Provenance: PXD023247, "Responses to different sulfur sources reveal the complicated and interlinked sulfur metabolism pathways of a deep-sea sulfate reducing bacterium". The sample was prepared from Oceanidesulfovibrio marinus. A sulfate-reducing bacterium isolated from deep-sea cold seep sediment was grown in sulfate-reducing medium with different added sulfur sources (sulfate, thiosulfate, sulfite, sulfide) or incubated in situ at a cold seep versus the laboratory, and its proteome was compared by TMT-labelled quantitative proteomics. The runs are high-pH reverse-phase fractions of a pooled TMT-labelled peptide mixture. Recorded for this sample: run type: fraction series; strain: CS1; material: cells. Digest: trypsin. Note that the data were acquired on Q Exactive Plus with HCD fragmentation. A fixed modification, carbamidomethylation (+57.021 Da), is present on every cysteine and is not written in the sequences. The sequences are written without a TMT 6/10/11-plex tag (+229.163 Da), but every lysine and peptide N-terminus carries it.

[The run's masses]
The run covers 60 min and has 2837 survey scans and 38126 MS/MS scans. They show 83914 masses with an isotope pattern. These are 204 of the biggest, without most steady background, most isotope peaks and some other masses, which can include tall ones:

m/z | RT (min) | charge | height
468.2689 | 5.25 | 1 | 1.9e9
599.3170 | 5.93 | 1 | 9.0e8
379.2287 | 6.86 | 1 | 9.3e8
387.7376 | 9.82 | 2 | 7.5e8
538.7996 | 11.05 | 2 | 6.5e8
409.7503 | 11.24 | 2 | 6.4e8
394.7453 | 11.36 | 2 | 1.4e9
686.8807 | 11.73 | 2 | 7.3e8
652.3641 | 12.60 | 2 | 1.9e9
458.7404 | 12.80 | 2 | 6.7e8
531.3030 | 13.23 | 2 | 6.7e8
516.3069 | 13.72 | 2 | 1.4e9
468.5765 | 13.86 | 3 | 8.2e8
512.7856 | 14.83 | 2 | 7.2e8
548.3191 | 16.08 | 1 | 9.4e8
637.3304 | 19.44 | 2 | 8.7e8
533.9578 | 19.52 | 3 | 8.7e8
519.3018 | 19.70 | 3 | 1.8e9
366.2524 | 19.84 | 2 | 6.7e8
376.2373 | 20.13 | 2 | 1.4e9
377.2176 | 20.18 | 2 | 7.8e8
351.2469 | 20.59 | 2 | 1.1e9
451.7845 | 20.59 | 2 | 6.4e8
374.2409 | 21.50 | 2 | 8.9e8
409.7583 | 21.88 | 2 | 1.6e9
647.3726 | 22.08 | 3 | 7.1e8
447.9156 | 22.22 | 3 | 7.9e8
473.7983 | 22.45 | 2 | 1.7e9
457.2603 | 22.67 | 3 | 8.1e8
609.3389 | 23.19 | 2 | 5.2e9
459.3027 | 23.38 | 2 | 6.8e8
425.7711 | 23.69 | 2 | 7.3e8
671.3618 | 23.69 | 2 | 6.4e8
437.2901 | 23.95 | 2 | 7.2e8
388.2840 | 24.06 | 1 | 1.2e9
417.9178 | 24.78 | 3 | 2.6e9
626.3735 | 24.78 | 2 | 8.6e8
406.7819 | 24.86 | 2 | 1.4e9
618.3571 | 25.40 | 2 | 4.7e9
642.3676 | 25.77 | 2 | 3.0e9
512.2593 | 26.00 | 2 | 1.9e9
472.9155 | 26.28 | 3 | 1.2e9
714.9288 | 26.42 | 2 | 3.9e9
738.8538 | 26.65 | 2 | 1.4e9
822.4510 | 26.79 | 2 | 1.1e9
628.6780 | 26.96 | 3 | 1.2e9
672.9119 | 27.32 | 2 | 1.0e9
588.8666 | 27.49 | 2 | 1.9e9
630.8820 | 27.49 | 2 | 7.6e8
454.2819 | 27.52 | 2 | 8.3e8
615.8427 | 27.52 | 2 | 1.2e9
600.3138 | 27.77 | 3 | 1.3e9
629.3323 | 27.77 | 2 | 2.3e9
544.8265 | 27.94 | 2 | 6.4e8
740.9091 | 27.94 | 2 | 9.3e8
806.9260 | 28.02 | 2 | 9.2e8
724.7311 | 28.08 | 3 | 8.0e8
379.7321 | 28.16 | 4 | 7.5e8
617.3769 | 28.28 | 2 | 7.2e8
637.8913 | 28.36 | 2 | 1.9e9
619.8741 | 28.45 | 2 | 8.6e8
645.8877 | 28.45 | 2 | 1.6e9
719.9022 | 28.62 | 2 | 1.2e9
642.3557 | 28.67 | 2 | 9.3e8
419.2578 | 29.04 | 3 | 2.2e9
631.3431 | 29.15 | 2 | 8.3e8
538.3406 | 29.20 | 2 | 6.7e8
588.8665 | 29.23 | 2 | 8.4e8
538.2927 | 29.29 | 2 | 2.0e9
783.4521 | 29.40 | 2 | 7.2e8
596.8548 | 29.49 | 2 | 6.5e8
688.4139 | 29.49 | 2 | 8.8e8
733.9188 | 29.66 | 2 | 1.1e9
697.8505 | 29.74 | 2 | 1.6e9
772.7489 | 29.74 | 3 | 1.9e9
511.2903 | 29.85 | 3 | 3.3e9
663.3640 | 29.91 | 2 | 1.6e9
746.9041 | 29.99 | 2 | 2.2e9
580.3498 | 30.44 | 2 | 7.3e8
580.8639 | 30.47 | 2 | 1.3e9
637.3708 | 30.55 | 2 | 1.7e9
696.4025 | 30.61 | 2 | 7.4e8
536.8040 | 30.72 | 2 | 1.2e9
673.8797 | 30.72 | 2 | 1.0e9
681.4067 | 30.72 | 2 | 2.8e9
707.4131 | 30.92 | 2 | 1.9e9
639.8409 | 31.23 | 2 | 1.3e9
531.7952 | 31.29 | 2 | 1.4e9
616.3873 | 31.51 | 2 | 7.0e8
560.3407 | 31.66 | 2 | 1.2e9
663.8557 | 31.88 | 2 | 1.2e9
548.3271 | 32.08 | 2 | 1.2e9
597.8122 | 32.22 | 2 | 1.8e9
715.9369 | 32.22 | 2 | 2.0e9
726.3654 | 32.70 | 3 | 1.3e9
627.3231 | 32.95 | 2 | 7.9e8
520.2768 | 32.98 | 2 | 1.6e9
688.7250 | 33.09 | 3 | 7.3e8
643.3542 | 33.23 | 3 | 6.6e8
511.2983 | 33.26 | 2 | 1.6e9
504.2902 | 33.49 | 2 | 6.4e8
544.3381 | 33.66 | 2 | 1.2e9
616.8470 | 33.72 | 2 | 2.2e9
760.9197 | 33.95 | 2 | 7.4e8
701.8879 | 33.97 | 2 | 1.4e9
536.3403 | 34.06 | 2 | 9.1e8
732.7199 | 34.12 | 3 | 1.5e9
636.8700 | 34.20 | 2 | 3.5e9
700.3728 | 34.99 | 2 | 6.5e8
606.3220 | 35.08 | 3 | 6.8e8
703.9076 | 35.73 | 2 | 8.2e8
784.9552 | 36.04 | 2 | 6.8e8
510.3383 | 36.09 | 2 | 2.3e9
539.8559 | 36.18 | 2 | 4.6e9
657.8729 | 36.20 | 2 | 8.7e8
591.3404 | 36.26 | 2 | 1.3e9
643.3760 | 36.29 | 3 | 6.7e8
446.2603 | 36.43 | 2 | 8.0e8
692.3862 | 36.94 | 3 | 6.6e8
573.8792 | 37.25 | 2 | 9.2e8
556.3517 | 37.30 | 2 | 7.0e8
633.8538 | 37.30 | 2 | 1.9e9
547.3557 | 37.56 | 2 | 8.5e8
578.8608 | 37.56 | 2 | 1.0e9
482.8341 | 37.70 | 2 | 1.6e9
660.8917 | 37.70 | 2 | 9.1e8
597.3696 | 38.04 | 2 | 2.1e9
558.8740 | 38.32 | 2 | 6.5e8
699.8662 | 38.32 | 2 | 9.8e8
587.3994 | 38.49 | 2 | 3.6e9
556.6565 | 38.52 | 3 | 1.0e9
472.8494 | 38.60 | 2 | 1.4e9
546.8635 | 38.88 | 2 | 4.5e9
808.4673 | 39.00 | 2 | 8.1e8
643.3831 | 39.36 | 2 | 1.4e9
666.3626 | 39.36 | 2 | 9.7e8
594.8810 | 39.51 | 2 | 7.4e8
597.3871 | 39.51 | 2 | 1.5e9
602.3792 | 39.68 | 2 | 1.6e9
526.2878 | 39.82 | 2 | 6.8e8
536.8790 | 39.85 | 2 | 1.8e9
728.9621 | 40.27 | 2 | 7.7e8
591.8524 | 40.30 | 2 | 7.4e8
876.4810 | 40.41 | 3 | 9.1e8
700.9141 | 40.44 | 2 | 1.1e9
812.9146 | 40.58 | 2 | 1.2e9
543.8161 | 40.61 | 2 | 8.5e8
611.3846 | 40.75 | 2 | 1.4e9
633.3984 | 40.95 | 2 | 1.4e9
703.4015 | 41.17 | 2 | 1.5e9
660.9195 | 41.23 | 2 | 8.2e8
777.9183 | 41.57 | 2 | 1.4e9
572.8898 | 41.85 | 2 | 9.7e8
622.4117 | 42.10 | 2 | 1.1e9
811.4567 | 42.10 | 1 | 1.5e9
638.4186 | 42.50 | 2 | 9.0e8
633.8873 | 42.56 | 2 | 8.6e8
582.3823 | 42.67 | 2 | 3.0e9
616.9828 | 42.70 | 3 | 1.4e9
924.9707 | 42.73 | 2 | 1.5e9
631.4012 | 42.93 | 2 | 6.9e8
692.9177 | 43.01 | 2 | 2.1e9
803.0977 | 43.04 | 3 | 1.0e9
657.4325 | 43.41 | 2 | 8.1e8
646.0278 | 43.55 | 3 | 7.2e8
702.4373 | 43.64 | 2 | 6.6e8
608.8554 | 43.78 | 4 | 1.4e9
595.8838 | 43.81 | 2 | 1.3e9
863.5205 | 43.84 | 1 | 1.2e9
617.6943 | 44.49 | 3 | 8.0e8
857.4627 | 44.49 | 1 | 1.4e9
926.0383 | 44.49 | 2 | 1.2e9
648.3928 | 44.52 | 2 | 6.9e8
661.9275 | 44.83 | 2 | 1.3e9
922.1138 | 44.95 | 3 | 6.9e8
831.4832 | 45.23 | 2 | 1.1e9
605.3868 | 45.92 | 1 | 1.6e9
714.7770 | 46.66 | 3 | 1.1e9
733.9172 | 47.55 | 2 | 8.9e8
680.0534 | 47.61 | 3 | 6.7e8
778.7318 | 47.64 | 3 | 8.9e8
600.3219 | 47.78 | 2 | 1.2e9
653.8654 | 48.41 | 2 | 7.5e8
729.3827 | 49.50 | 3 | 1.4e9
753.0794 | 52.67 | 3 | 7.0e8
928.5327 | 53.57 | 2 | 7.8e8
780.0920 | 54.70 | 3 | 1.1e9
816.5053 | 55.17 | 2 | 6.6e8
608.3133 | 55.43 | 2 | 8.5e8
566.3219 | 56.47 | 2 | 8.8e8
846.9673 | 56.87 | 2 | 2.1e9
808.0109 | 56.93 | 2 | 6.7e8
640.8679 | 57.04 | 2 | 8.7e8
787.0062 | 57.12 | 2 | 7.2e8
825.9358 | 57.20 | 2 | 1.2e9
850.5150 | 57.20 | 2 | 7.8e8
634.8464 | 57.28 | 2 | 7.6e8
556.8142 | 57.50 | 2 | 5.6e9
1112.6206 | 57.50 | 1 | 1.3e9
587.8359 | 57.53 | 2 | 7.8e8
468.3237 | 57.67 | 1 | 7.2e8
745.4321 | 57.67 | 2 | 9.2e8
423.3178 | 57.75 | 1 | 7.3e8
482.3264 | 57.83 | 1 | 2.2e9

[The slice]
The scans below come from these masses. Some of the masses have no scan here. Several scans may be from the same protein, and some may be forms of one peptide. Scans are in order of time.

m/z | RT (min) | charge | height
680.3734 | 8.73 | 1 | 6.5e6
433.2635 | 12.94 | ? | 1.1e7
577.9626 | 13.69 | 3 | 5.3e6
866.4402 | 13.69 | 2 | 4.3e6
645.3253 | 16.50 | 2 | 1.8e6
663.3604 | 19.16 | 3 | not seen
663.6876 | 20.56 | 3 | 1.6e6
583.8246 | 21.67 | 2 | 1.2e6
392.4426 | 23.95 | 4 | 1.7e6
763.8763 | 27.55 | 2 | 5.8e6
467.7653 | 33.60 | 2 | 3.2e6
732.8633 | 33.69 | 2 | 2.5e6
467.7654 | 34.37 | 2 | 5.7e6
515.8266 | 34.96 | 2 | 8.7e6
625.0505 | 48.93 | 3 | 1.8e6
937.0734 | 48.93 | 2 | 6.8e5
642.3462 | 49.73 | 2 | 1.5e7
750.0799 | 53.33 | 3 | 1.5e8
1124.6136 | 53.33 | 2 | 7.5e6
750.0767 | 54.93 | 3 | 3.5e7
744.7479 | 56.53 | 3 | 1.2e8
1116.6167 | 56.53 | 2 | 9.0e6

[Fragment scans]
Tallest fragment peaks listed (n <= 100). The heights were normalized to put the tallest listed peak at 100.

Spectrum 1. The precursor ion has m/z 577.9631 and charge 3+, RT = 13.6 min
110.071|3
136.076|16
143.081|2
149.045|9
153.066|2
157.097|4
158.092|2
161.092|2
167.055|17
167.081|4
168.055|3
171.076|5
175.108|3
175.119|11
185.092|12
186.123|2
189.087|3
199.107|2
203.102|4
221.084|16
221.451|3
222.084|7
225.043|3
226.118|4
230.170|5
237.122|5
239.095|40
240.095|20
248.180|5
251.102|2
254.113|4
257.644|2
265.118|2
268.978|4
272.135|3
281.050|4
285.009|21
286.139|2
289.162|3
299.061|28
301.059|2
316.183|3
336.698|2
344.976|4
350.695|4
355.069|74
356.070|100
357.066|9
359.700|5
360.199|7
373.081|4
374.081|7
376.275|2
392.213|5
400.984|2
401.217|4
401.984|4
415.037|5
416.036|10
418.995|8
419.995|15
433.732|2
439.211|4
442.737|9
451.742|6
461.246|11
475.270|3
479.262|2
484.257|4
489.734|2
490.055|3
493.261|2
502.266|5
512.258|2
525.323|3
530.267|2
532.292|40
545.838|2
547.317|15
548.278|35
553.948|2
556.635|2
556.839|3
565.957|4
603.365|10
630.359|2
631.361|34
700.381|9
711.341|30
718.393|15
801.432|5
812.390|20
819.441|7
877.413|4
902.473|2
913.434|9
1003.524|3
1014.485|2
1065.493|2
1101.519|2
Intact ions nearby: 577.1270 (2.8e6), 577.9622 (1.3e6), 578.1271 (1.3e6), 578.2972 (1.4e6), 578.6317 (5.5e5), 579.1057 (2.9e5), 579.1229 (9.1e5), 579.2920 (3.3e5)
Ions assigned:
- immonium Y, 136.076
- y1-NH3, 158.092
- y1, 175.119
- cleaved tag, 230.170
- y2-NH3, 272.135
- y2, 289.162
- y3, 360.199
- y4, 461.246
- b3, 475.270
- y5-H2O, 530.267
- b4, 532.292
- y5, 548.278
- a5, 603.365
- b5, 631.361
- b6-H2O, 700.381
- y6, 711.341
- b6, 718.393
- b7-H2O, 801.432
- y7, 812.390
- b7, 819.441
- b8-H2O, 902.473
- y8, 913.434
- b9-H2O, 1003.524
- y9, 1014.485
- y10, 1101.519
Best match: GSTGVSTTTYSTANR (prob. 99%)
Protein: Uncharacterized protein (E8L03_08700, A0ABX6NEH1)

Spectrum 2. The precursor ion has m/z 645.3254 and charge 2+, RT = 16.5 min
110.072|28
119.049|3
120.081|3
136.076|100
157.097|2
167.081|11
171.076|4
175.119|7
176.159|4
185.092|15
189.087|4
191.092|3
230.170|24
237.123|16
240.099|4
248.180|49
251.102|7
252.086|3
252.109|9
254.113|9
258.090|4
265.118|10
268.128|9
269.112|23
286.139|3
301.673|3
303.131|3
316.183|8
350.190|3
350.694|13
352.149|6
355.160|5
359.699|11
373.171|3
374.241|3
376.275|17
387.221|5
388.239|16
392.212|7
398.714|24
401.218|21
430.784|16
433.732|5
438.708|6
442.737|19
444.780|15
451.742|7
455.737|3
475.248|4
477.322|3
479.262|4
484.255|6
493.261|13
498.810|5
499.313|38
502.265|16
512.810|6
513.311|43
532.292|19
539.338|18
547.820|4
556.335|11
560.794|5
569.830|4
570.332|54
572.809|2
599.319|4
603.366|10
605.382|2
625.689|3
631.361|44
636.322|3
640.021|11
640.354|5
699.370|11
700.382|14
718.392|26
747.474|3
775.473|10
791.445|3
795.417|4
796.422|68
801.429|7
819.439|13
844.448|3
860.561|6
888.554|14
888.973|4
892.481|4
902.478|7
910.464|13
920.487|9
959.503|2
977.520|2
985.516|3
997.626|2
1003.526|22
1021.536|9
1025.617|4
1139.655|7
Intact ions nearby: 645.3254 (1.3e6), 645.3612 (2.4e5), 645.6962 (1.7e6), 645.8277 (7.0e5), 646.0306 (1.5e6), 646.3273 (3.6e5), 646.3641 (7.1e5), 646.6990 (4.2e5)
Against scan 1, this peptide measures about 442.23 Da lighter. The peaks in common include scan 1's b4, b5, b6 and b7. Moved by the same mass: scan 1's y6 to 269.112 (y2 here).
Ions assigned:
- immonium Y, 136.076
- cleaved tag, 230.170
- y2-H2O, 251.102
- y2, 269.112
- y3-H2O, 352.149
- b4, 532.292
- a5, 603.366
- b5, 631.361
- prec-H2O 2+, 636.322
- b6-H2O, 700.382
- b6, 718.392
- a7, 791.445
- b7-H2O, 801.429
- b7, 819.439
- b8-H2O, 902.478
- b8, 920.487
- b9-H2O, 1003.526
- b9, 1021.536
Best match: GSTGVSTTTYS (prob. 98%)
Protein: Uncharacterized protein (E8L03_08700, A0ABX6NEH1)

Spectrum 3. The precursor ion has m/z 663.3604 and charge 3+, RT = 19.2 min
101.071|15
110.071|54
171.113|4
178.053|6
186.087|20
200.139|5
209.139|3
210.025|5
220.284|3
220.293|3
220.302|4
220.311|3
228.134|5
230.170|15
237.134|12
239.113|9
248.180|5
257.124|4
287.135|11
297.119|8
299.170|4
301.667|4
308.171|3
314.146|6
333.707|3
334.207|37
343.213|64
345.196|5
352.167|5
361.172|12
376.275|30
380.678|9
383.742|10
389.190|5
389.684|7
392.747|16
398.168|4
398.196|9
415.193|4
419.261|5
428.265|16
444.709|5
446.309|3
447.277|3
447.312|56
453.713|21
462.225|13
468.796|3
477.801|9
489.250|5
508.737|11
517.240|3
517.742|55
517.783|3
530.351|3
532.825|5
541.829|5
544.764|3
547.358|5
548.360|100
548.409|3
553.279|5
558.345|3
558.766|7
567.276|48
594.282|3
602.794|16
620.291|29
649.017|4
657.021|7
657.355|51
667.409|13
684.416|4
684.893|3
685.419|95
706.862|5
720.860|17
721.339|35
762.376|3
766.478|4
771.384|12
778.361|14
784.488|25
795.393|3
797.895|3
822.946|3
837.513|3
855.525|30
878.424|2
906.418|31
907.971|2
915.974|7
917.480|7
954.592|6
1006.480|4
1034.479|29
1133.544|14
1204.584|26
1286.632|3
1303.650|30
Ions assigned:
- immonium Q, 101.071
- immonium H, 110.071
- internal-VA, 171.113
- internal-GQ, 186.087
- internal-QV-CO, 200.139
- internal-VH-CO, 209.139
- internal-QV, 228.134
- cleaved tag, 230.170
- internal-VH, 237.134
- internal-HT, 239.113
- internal-QQ, 257.124
- internal-TGQ, 287.135
- internal-QVA, 299.170
- internal-AVH, 308.171
- internal-GQQ, 314.146
- y4-H2O 2+, 334.207
- y4 2+, 343.213
- b1, 345.196
- y1, 376.275
- y5-H2O 2+, 383.742
- y5 2+, 392.747
- internal-TGQQ, 415.193
- y6-H2O 2+, 419.261
- y6 2+, 428.265
- y2, 447.312
- y7-H2O 2+, 468.796
- y7 2+, 477.801
- b3, 489.250
- y3-H2O, 530.351
- y8-H2O 2+, 532.825
- y8 2+, 541.829
- y3, 548.360
- b4, 620.291
- prec-H2O 3+, 657.355
- y4-H2O, 667.409
- y11 2+, 684.893
- y4, 685.419
- b12 2+, 720.860
- b5, 721.339
- b13-H2O 2+, 762.376
- y5-H2O, 766.478
- b13 2+, 771.384
- b6, 778.361
- y5, 784.488
- b14-H2O 2+, 797.895
- y6-H2O, 837.513
- y6, 855.525
- a7, 878.424
- b7, 906.418
- y7, 954.592
- a8, 1006.480
- b8, 1034.479
- b9, 1133.544
- b10, 1204.584
- b11-NH3, 1286.632
- b11, 1303.650
Best match: DGSMTGQQVAVHTAK (prob. 99%)
Protein: Uncharacterized protein (E8L03_08700, A0ABX6NEH1)

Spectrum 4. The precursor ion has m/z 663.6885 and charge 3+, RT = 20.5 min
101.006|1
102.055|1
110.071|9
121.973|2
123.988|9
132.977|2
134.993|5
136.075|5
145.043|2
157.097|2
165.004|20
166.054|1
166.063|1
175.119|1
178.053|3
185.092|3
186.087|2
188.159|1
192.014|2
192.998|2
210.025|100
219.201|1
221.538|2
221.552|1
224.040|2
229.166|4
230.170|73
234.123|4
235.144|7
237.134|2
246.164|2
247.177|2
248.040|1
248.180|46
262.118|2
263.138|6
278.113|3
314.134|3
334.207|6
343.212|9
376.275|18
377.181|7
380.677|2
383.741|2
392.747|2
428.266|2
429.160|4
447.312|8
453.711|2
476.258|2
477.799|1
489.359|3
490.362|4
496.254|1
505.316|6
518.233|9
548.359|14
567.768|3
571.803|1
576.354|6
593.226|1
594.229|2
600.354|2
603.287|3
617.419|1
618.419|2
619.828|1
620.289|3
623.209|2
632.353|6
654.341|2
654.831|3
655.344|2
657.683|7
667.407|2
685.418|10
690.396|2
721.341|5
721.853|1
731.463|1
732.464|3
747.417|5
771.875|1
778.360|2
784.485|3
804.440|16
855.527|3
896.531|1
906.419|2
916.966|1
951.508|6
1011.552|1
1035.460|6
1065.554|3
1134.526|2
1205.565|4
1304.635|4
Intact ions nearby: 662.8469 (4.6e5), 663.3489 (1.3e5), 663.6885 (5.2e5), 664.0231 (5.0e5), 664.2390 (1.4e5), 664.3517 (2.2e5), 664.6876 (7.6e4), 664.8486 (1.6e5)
Compared with scan 3, this peptide measures about 0.98 Da heavier. The peaks in common include scan 3's y3, y4, y4 2+, y5, y5 2+, y6, y6 2+ and y7 2+. Shifted by that mass, divided by the ion's charge: that scan's b8 to 1035.460, b9 to 1134.526, b10 to 1205.565, b11 to 1304.635, b13 2+ to 771.875.
Ions assigned:
- immonium H, 110.071
- cleaved tag, 230.170
- y4-H2O 2+, 334.207
- y4 2+, 343.212
- y1, 376.275
- y5-H2O 2+, 383.741
- y5 2+, 392.747
- y6 2+, 428.266
- y2, 447.312
- y7 2+, 477.799
- y3, 548.359
- b4, 620.289
- prec-H2O 3+, 657.683
- y4-H2O, 667.407
- y4, 685.418
- b5, 721.341
- b13 2+, 771.875
- b6, 778.360
- y5, 784.485
- y6, 855.527
- b7, 906.419
- b8, 1035.460
- b9, 1134.526
- b10, 1205.565
- b11, 1304.635
Best match: DGSMTGQQ(deam)VAVHTAK (prob. 98%)
Protein: Uncharacterized protein (E8L03_08700, A0ABX6NEH1)

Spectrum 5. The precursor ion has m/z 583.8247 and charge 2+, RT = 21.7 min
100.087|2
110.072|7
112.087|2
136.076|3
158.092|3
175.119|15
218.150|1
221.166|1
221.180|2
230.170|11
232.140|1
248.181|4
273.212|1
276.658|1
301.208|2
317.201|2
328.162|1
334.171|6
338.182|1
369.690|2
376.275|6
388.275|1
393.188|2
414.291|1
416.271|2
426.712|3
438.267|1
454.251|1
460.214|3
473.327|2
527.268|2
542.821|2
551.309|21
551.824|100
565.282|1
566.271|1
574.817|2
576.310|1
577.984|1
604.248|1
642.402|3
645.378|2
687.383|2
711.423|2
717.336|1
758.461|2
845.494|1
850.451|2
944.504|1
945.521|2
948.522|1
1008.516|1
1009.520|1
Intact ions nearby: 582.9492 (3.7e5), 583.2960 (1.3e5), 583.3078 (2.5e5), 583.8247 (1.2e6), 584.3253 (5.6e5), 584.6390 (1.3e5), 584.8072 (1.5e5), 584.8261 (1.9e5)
Ions assigned:
- immonium R-NH3, 112.087
- y1-NH3, 158.092
- y1, 175.119
- cleaved tag, 230.170
- b1, 317.201
- a2, 388.275
- b2, 416.271
- prec-CH4SO 2+, 551.824
- prec-H2O 2+, 574.817
- b5, 645.378
- y7-CH4SO, 687.383
- b6, 758.461
- b7, 845.494
- y8, 850.451
Best match: SVASALSM(ox)R (prob. 80%); alternatively something else (prob. 20%)
Protein: Uncharacterized protein (E8L03_08700, A0ABX6NEH1), if the peptide is right

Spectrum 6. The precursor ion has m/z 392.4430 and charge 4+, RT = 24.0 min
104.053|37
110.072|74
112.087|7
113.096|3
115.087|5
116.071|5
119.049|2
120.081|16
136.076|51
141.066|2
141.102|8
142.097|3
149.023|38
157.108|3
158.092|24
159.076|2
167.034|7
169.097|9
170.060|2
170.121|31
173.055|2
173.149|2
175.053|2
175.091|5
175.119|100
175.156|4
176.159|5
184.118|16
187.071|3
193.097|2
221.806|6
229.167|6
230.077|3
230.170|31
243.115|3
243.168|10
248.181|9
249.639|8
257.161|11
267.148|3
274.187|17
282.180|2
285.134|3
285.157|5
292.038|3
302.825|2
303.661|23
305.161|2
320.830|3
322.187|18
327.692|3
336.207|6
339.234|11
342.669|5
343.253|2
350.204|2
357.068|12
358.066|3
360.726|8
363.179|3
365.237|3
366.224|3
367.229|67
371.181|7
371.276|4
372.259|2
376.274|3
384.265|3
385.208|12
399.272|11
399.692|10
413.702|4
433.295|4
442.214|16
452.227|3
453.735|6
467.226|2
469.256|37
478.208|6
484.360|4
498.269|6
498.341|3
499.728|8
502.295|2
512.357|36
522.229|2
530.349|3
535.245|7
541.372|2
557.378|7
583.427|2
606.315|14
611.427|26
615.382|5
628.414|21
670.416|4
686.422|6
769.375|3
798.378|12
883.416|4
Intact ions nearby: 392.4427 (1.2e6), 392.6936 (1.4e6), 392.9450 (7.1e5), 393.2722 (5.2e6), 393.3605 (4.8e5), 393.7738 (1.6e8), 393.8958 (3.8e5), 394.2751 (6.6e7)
Ions assigned:
- immonium M, 104.053
- immonium H, 110.072
- immonium R-NH3, 112.087
- immonium F, 120.081
- immonium Y, 136.076
- y1-H2O, 157.108
- y1-NH3, 158.092
- internal-AD-CO, 159.076
- internal-DG, 173.055
- y1, 175.119
- b1 2+, 184.118
- internal-AD, 187.071
- internal-DGG, 230.077
- cleaved tag, 230.170
- b2 2+, 249.639
- internal-HF, 285.134
- b3 2+, 285.157
- y4 2+, 303.661
- y2-NH3, 305.161
- y2, 322.187
- a1, 339.234
- b4 2+, 342.669
- b1, 367.229
- b5 2+, 371.181
- b6 2+, 399.692
- y6 2+, 413.702
- y7 2+, 442.214
- y3-NH3, 452.227
- y3, 469.256
- b2, 498.269
- y8 2+, 499.728
- y9 2+, 535.245
- y4, 606.315
- y5, 769.375
- b6, 798.378
- y7, 883.416
Best match: HMADGGYHFFR (prob. 99%)
Protein: ABC transporter substrate-binding protein (E8L03_00480, A0ABX6NA68)

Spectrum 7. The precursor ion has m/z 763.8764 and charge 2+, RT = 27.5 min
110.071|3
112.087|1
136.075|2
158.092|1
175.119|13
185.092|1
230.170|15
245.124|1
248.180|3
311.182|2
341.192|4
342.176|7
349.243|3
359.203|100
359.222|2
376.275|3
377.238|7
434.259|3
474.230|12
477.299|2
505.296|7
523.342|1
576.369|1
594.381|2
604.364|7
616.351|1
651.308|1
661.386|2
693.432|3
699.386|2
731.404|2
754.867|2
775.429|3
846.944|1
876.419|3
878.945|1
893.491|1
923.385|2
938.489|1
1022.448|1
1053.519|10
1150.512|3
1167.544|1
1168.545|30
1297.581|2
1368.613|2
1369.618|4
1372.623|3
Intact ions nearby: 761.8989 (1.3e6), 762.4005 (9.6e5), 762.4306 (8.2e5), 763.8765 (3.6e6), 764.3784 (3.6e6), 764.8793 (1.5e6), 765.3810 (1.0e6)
Ions assigned:
- immonium R-NH3, 112.087
- immonium Y, 136.075
- y1-NH3, 158.092
- y1, 175.119
- internal-PS, 185.092
- cleaved tag, 230.170
- y2-NH3, 245.124
- y3-H2O, 341.192
- y3-NH3, 342.176
- a1, 349.243
- y3, 359.203
- b1, 377.238
- b2, 434.259
- y4, 474.230
- a3, 477.299
- b3, 505.296
- a4, 576.369
- b4, 604.364
- b5, 661.386
- prec-H2O 2+, 754.867
- b6, 775.429
- y8, 923.385
- b7, 938.489
- y9, 1022.448
- b8, 1053.519
- y11, 1150.512
- b9, 1168.545
Best match: FGAVGNYDDPSR (prob. 99%)
Protein: ABC transporter substrate-binding protein (E8L03_00480, A0ABX6NA68)

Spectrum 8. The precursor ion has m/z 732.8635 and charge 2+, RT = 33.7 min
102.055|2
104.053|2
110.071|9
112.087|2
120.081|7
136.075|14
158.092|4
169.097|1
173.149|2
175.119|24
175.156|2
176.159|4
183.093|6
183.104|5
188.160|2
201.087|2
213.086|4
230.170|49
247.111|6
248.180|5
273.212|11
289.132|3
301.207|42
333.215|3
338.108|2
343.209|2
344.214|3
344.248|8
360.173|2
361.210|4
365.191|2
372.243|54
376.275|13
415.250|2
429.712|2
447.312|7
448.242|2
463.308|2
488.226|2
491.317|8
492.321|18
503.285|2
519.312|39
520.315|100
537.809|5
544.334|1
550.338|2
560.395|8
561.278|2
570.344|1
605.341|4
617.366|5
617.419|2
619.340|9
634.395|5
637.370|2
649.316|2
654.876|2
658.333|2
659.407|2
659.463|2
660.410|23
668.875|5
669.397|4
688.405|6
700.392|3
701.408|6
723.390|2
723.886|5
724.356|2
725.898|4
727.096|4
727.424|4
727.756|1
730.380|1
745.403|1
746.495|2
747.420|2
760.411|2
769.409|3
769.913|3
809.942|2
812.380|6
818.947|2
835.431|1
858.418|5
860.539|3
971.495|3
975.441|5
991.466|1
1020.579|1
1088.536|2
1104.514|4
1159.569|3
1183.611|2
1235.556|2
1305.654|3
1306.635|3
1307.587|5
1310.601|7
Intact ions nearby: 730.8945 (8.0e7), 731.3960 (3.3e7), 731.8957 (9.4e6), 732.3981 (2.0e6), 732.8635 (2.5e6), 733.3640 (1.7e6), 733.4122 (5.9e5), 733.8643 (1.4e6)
Ions assigned:
- immonium M, 104.053
- immonium R-NH3, 112.087
- immonium Y, 136.075
- y1-NH3, 158.092
- y1, 175.119
- cleaved tag, 230.170
- y2-NH3, 289.132
- a1, 333.215
- y3-NH3, 360.173
- b1, 361.210
- b2, 448.242
- b4, 649.316
- b5, 812.380
- b6, 975.441
- b7, 1088.536
- y9, 1104.514
- b8, 1159.569
Best match: MSSNYYLAMR (prob. 90%)
Protein: Uncharacterized protein (E8L03_08700, A0ABX6NEH1)

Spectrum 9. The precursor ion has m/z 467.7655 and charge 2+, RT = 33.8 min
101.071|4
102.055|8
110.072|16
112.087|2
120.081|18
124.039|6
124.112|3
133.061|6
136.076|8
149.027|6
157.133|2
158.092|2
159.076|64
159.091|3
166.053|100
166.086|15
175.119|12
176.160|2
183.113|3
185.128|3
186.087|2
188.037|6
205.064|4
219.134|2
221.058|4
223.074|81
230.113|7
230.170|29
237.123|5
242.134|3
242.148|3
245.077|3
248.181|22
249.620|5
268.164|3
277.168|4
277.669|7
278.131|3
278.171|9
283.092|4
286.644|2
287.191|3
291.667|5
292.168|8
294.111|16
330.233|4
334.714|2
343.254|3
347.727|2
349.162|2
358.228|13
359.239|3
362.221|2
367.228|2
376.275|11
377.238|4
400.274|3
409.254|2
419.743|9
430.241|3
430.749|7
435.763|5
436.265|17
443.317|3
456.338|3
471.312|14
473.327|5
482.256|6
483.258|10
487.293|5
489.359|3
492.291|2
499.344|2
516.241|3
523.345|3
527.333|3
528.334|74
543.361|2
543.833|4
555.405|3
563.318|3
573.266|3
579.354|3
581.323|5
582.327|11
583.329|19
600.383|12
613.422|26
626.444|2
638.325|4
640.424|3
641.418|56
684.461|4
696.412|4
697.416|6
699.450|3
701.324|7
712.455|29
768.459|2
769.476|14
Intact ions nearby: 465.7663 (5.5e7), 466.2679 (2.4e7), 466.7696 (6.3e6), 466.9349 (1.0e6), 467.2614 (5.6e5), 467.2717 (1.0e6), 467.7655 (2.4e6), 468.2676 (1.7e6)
Ions assigned:
- y1-CH4SO, 102.055
- internal-AL-CO, 157.133
- y2-CH4SO, 159.076
- y1, 166.053
- internal-AL, 185.128
- y2-H2O, 205.064
- y2, 223.074
- y3-CH4SO, 230.113
- cleaved tag, 230.170
- internal-ALG, 242.148
- b1, 287.191
- y3, 294.111
- a2, 330.233
- b2, 358.228
- prec-CH4SO 2+, 435.763
- a3, 443.317
- b3, 471.312
- b4, 528.334
- a5, 613.422
- b5, 641.418
- a6, 684.461
- b6, 712.455
- b7, 769.476
Best match: GALGIAGM(ox) (prob. 99%)
Protein: Uncharacterized protein (E8L03_08700, A0ABX6NEH1)

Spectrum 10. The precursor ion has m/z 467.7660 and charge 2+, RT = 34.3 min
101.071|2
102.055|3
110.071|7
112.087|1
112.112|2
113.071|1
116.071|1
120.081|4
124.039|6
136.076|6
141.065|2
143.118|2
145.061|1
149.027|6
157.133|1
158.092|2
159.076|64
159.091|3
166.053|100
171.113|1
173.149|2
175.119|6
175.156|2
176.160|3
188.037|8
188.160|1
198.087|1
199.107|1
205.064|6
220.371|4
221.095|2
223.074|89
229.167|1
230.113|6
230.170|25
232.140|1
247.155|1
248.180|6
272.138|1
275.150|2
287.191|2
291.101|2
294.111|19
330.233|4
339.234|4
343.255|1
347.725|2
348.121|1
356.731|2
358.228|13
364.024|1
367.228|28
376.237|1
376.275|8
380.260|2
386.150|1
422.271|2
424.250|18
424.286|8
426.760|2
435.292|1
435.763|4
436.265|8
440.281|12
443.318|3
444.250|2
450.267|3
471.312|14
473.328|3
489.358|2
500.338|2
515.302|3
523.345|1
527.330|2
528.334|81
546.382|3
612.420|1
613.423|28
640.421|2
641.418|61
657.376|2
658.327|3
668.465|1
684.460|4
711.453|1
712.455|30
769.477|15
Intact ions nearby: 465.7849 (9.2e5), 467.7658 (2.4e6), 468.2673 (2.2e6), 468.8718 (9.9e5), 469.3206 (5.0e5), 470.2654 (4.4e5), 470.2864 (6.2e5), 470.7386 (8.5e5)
Same precursor as scan 9. Recurring here: scan 9's b3, b4, b5, b6, b7, y1, y2 and y3.
Ions assigned:
- y1-CH4SO, 102.055
- internal-LG-CO, 143.118
- y2-CH4SO, 159.076
- y1, 166.053
- internal-LG, 171.113
- y2-H2O, 205.064
- y2, 223.074
- y3-CH4SO, 230.113
- cleaved tag, 230.170
- b1, 287.191
- y3, 294.111
- a2, 330.233
- b2, 358.228
- prec-CH4SO 2+, 435.763
- a3, 443.318
- b3, 471.312
- a4, 500.338
- b4, 528.334
- a5, 613.423
- b5, 641.418
- a6, 684.460
- b6, 712.455
- b7, 769.477
Best match: GALGIAGM(ox) (prob. 99%)
Protein: Uncharacterized protein (E8L03_08700, A0ABX6NEH1)

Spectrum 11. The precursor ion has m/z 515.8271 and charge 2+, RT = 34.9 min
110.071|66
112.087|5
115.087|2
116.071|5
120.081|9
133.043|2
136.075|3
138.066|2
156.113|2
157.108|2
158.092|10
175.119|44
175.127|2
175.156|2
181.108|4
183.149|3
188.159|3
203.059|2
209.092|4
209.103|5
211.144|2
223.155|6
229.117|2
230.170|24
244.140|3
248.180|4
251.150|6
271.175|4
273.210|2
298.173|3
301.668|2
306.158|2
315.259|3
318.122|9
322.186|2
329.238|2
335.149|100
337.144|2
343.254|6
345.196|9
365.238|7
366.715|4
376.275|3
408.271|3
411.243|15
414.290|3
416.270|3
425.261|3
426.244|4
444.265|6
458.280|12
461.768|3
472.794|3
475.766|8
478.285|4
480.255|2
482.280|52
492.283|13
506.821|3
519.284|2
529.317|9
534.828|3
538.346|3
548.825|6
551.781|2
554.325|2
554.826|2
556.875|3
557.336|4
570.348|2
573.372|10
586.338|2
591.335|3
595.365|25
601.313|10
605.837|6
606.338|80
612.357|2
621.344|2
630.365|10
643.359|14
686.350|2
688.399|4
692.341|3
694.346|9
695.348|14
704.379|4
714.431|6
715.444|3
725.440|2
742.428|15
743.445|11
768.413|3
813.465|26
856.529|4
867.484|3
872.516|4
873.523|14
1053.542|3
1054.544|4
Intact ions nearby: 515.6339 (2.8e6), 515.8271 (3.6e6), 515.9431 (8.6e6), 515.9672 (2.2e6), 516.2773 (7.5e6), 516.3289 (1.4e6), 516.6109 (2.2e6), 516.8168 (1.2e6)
Ions assigned:
- immonium R-NH3, 112.087
- y1-H2O, 157.108
- y1-NH3, 158.092
- y1, 175.119
- cleaved tag, 230.170
- y2-NH3, 271.175
- a1, 315.259
- b1, 343.254
- b2, 458.280
- prec-H2O 2+, 506.821
- b3, 529.317
- y5, 573.372
- b4-H2O, 612.357
- b4, 630.365
- y6, 688.399
- b5-H2O, 725.440
- b5, 743.445
- b6, 856.529
Best match: IDATILR (prob. 80%); alternatively something else (prob. 20%)
Protein: Uncharacterized protein (E8L03_00440, A0ABX6NAV4), if the peptide is right

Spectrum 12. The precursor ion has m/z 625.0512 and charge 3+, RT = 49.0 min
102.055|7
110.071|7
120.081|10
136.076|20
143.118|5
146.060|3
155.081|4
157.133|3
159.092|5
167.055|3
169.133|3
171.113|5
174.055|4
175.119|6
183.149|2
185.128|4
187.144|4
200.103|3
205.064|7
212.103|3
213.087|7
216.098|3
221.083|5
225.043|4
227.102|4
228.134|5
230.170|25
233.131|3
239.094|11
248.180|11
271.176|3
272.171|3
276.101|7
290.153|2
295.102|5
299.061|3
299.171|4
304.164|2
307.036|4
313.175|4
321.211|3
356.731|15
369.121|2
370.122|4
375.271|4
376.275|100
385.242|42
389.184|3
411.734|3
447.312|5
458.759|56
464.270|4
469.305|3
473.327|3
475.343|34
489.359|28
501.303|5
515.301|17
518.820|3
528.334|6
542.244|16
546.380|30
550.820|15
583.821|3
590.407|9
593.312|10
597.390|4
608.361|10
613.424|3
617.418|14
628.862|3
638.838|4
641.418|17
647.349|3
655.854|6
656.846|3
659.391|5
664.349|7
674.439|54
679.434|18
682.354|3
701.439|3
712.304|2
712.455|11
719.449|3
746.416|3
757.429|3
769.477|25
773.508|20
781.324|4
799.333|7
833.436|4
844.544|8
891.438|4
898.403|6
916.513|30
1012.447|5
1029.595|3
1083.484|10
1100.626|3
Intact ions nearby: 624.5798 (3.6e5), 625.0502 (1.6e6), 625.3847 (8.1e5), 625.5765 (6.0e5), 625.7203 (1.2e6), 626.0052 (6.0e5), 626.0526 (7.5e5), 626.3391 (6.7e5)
Compared with scan 10, this peptide measures about 938.61 Da heavier. Shared peaks include scan 10's b4, b5, b6 and b7.
Ions assigned:
- internal-GAA, 200.103
- internal-AVG, 228.134
- cleaved tag, 230.170
- internal-AGM(ox), 276.101
- internal-GIAG, 299.171
- y1, 376.275
- internal-IAGM(ox), 389.184
- y2, 475.343
- b4, 528.334
- y3, 546.380
- a5, 613.424
- y4, 617.418
- b5, 641.418
- y5, 674.439
- b6, 712.455
- b7, 769.477
- y6, 773.508
- y7, 844.544
- b8, 916.513
- b9, 1029.595
- b10, 1100.626
Best match: GALGIAGM(ox)IAVGAAVK (prob. 99%)
Protein: Uncharacterized protein (E8L03_08700, A0ABX6NEH1)

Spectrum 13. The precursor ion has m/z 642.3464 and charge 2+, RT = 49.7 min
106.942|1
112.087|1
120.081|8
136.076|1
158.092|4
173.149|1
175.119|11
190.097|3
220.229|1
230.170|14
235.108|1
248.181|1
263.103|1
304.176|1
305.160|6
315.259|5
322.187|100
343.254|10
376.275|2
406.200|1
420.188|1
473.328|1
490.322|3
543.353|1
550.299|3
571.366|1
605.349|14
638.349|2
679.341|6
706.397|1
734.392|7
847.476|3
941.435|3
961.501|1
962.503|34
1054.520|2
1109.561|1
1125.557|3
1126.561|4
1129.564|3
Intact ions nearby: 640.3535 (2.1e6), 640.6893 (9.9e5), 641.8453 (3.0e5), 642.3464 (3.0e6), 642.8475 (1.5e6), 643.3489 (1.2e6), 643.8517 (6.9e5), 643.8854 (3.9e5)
Ions assigned:
- immonium R-NH3, 112.087
- immonium F, 120.081
- y1-NH3, 158.092
- y1, 175.119
- cleaved tag, 230.170
- internal-FD-CO, 235.108
- internal-FD, 263.103
- y2-H2O, 304.176
- y2-NH3, 305.160
- a1, 315.259
- y2, 322.187
- b1, 343.254
- y3-NH3, 420.188
- b2, 490.322
- y4, 550.299
- b3, 605.349
- y5, 679.341
- a4, 706.397
- b4, 734.392
- b5, 847.476
- y7, 941.435
- b6, 962.503
- b7, 1109.561
Best match: IFDELDFR (prob. 99%)
Protein: ABC transporter substrate-binding protein (E8L03_00480, A0ABX6NA68)

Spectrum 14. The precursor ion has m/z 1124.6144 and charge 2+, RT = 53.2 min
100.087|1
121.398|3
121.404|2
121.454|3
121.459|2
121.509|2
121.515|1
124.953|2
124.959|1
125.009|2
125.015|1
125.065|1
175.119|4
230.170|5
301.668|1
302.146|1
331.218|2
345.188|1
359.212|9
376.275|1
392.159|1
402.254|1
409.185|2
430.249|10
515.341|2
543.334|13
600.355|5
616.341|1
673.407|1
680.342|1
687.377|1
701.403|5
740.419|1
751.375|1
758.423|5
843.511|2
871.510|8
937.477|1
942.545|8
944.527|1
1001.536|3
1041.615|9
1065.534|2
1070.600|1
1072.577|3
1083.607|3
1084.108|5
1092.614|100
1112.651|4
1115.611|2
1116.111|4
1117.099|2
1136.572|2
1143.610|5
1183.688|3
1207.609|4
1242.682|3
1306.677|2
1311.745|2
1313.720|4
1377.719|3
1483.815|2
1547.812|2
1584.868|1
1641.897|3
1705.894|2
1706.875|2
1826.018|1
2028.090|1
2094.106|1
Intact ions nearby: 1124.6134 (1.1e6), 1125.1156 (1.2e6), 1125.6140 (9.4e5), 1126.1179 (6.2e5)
Ions assigned:
- y1, 175.119
- cleaved tag, 230.170
- a1, 331.218
- y3-CH4SO, 345.188
- b1, 359.212
- y3-NH3, 392.159
- a2, 402.254
- y3, 409.185
- b2, 430.249
- a3, 515.341
- b3, 543.334
- b4, 600.355
- y6-CH4SO, 616.341
- a5, 673.407
- y6, 680.342
- y7-CH4SO, 687.377
- b5, 701.403
- b6-H2O, 740.419
- y7, 751.375
- b6, 758.423
- a7, 843.511
- b7, 871.510
- y9, 937.477
- b8, 942.545
- y11-CH4SO, 1001.536
- b9, 1041.615
- y11, 1065.534
- y12-CH4SO, 1072.577
- prec-CH4SO 2+, 1092.614
- b10, 1112.651
- prec-H2O 2+, 1115.611
- prec-H2O 2+ 13C, 1116.111
- y12, 1136.572
- y13-CH4SO, 1143.610
- b11, 1183.688
- y13, 1207.609
- y14-CH4SO, 1242.682
- y14, 1306.677
- b13, 1311.745
- y15-CH4SO, 1313.720
- y15, 1377.719
- y17-CH4SO, 1483.815
- y17, 1547.812
- y18-CH4SO, 1584.868
- y19-CH4SO, 1641.897
- y19, 1705.894
- y21-CH4SO, 1826.018
Best match: EALGTGLAVAAGASVASALSM(ox)R (prob. 99%)
Protein: Uncharacterized protein (E8L03_08700, A0ABX6NEH1)

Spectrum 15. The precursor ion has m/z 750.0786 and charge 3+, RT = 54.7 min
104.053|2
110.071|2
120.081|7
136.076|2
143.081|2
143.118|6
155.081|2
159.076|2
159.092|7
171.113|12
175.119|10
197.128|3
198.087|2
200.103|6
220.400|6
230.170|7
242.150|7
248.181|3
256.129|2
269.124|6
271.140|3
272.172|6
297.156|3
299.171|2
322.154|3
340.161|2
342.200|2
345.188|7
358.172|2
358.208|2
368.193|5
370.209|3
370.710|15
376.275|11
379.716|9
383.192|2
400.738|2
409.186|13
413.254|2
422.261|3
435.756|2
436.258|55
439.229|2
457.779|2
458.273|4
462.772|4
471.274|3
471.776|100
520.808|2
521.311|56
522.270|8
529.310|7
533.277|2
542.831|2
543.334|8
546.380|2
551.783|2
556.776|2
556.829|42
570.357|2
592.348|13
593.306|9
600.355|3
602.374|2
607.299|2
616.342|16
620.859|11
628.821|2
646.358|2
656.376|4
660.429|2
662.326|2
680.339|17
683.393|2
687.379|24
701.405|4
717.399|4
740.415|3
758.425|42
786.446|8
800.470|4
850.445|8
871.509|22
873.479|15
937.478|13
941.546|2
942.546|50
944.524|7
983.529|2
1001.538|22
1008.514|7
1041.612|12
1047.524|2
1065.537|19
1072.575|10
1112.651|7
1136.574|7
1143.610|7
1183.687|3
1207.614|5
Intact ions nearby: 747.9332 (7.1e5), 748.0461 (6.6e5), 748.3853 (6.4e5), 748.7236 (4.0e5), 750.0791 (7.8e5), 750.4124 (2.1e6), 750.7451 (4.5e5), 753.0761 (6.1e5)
The same neutral mass as scan 14, at another charge, but 2 min later. Recurring here: that scan's b11, y1, y3, y6, y9, y11, y12 and y13.
Ions assigned:
- immonium M, 104.053
- y1, 175.119
- internal-AAG, 200.103
- cleaved tag, 230.170
- internal-ALG, 242.150
- internal-AAGA, 271.140
- y5 2+, 297.156
- internal-VAAG, 299.171
- y2, 322.154
- y3-CH4SO, 345.188
- y3, 409.186
- y4-CH4SO, 458.273
- y4, 522.270
- y5-CH4SO, 529.310
- b3, 543.334
- y5, 593.306
- b4, 600.355
- y6-CH4SO, 616.342
- y6-H2O, 662.326
- y6, 680.339
- b5-H2O, 683.393
- y7-CH4SO, 687.379
- b5, 701.405
- b6-H2O, 740.415
- b6, 758.425
- y8-CH4SO, 786.446
- y8, 850.445
- b7, 871.509
- y9-CH4SO, 873.479
- y9, 937.478
- b8, 942.546
- y11-CH4SO, 1001.538
- y10, 1008.514
- b9, 1041.612
- y11-H2O, 1047.524
- y11, 1065.537
- y12-CH4SO, 1072.575
- b10, 1112.651
- y12, 1136.574
- y13-CH4SO, 1143.610
- b11, 1183.687
- y13, 1207.614
Best match: EALGTGLAVAAGASVASALSM(ox)R (prob. 99%)
Protein: Uncharacterized protein (E8L03_08700, A0ABX6NEH1)

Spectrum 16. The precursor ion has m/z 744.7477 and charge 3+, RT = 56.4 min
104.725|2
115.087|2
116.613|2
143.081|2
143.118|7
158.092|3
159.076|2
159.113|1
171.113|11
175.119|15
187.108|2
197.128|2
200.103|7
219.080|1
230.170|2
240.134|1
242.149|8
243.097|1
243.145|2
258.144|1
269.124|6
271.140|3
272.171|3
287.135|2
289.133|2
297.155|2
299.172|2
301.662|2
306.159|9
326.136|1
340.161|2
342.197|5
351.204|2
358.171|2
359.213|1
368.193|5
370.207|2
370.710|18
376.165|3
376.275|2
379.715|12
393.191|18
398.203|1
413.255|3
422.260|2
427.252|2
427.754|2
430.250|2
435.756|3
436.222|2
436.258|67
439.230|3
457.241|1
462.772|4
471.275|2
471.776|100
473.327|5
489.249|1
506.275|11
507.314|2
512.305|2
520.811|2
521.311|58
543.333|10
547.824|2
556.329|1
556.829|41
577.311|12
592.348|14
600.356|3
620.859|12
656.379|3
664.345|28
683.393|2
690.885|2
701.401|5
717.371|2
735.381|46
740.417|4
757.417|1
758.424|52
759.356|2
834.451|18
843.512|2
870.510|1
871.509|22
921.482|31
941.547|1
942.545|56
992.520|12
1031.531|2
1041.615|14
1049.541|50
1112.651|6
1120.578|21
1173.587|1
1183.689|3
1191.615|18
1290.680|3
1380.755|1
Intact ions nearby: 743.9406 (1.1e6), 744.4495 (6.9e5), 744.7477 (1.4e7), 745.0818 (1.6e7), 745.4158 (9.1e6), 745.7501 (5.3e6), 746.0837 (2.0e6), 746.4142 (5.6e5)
Compared with scan 15, the neutral mass is about 15.99 Da lighter. Recurring here: scan 15's b5, b6, b7, b8, b9, b10, b11 and y1. Shifted by that mass: scan 15's y2 to 306.159, y3 to 393.191, y4 to 506.275, y5 to 577.311, y6 to 664.345.
Ions assigned:
- internal-AA-CO, 115.087
- internal-AA, 143.081
- internal-LG-CO, 143.118
- y1-NH3, 158.092
- internal-GT, 159.076
- internal-SV-CO, 159.113
- internal-LG, 171.113
- y1, 175.119
- internal-SV, 187.108
- internal-AAG, 200.103
- internal-SM, 219.080
- cleaved tag, 230.170
- internal-ASV-H2O, 240.134
- internal-ALG, 242.149
- internal-ASV, 258.144
- internal-AAGA, 271.140
- internal-AGAS, 287.135
- y2-NH3, 289.133
- internal-VAAG, 299.172
- y2, 306.159
- b1, 359.213
- y7 2+, 368.193
- y3-NH3, 376.165
- y3, 393.191
- b2, 430.250
- y4-NH3, 489.249
- y4, 506.275
- b3, 543.333
- y5, 577.311
- b4, 600.356
- y6, 664.345
- b5-H2O, 683.393
- b5, 701.401
- y7-H2O, 717.371
- y7, 735.381
- b6-H2O, 740.417
- y17-H2O 2+, 757.417
- b6, 758.424
- y8, 834.451
- a7, 843.512
- b7, 871.509
- y9, 921.482
- b8, 942.545
- y10, 992.520
- y11-H2O, 1031.531
- b9, 1041.615
- y11, 1049.541
- b10, 1112.651
- y12, 1120.578
- b11, 1183.689
- y13, 1191.615
- y14, 1290.680
Best match: EALGTGLAVAAGASVASALSMR (prob. 99%)
Protein: Uncharacterized protein (E8L03_08700, A0ABX6NEH1)

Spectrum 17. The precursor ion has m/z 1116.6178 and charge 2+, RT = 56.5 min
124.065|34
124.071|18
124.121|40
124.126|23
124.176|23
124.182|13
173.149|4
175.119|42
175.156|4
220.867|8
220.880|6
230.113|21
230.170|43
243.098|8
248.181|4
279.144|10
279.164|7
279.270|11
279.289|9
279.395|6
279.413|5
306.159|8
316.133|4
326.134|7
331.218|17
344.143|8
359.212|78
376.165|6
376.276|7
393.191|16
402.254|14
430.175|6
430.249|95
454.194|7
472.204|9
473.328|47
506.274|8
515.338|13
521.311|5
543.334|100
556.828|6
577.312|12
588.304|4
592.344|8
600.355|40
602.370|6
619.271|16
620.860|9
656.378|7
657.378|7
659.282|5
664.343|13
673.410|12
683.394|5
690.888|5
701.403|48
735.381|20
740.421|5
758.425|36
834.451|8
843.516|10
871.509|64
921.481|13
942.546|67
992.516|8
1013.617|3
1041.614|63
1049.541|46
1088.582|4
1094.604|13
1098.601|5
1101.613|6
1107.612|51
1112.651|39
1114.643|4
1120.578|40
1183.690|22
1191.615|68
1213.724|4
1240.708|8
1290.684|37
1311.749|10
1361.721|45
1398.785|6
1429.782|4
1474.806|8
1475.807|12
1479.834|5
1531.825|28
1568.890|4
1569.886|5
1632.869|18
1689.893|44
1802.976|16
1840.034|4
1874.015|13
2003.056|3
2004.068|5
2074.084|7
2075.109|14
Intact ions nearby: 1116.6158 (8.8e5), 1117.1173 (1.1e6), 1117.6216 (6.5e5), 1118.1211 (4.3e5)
Same neutral mass as scan 16, at another charge and at about the same time. The peaks in common include that scan's y7, y8, y9, y10, y11, y12, y13 and y14.
Ions assigned:
- y1, 175.119
- internal-ASA, 230.113
- cleaved tag, 230.170
- y2, 306.159
- a1, 331.218
- b1, 359.212
- y3-NH3, 376.165
- y3, 393.191
- a2, 402.254
- b2, 430.249
- y4, 506.274
- a3, 515.338
- b3, 543.334
- y5, 577.312
- b4, 600.355
- y6, 664.343
- a5, 673.410
- b5-H2O, 683.394
- b5, 701.403
- y7, 735.381
- b6, 758.425
- y8, 834.451
- a7, 843.516
- b7, 871.509
- y9, 921.481
- b8, 942.546
- y10, 992.516
- a9, 1013.617
- b9, 1041.614
- y11, 1049.541
- prec-H2O 2+, 1107.612
- b10, 1112.651
- y12, 1120.578
- b11, 1183.690
- y13, 1191.615
- b12, 1240.708
- y14, 1290.684
- b13, 1311.749
- y15, 1361.721
- b14, 1398.785
- y16, 1474.806
- y16 13C, 1475.807
- b15-H2O, 1479.834
- y17, 1531.825
- b16, 1568.890
- b16 13C, 1569.886
- y18, 1632.869
- y19, 1689.893
- y20, 1802.976
- b19, 1840.034
- y21, 1874.015
Best match: EALGTGLAVAAGASVASALSMR (prob. 99%)
Protein: Uncharacterized protein (E8L03_08700, A0ABX6NEH1)

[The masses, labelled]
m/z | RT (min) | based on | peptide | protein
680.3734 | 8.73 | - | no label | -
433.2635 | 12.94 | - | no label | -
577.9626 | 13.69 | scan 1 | GSTGVSTTTYSTANR | Uncharacterized protein (A0ABX6NEH1)
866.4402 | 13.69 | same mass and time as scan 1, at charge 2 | GSTGVSTTTYSTANR | Uncharacterized protein (A0ABX6NEH1)
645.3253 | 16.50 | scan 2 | GSTGVSTTTYS | Uncharacterized protein (A0ABX6NEH1)
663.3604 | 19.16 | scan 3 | DGSMTGQQVAVHTAK | Uncharacterized protein (A0ABX6NEH1)
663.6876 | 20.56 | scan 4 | DGSMTGQQ(deam)VAVHTAK | Uncharacterized protein (A0ABX6NEH1)
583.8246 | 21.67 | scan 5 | SVASALSM(ox)R (uncertain) | Uncharacterized protein (A0ABX6NEH1), if the peptide is right
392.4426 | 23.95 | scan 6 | HMADGGYHFFR | ABC transporter substrate-binding protein (A0ABX6NA68)
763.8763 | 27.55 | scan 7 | FGAVGNYDDPSR | ABC transporter substrate-binding protein (A0ABX6NA68)
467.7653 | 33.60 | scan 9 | GALGIAGM(ox) | Uncharacterized protein (A0ABX6NEH1)
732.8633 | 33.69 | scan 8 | MSSNYYLAMR | Uncharacterized protein (A0ABX6NEH1)
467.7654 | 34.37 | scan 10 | GALGIAGM(ox) | Uncharacterized protein (A0ABX6NEH1)
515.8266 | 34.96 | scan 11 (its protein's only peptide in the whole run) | IDATILR (uncertain) | Uncharacterized protein (A0ABX6NAV4), if the peptide is right (rests on one peptide)
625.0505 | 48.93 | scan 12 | GALGIAGM(ox)IAVGAAVK | Uncharacterized protein (A0ABX6NEH1)
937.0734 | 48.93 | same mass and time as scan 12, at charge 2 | GALGIAGM(ox)IAVGAAVK | Uncharacterized protein (A0ABX6NEH1)
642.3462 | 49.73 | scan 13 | IFDELDFR | ABC transporter substrate-binding protein (A0ABX6NA68)
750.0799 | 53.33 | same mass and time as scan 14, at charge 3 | EALGTGLAVAAGASVASALSM(ox)R | Uncharacterized protein (A0ABX6NEH1)
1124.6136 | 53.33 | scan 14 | EALGTGLAVAAGASVASALSM(ox)R | Uncharacterized protein (A0ABX6NEH1)
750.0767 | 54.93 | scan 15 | EALGTGLAVAAGASVASALSM(ox)R | Uncharacterized protein (A0ABX6NEH1)
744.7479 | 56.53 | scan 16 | EALGTGLAVAAGASVASALSMR | Uncharacterized protein (A0ABX6NEH1)
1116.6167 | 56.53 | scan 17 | EALGTGLAVAAGASVASALSMR | Uncharacterized protein (A0ABX6NEH1)

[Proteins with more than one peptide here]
- Scans 1, 2, 3, 4, 8, 9, 10, 12, 14, 15, 16 and 17: 7 peptides of Uncharacterized protein (E8L03_08700, A0ABX6NEH1). These scans cover residues 1-25 and 51-103 of its 140 residues. Scan 5 may belong here too.
- Scans 6, 7 and 13: 3 peptides of ABC transporter substrate-binding protein (E8L03_00480, A0ABX6NA68). These scans cover residues 287-298, 385-395 and 420-427 of its 689 residues.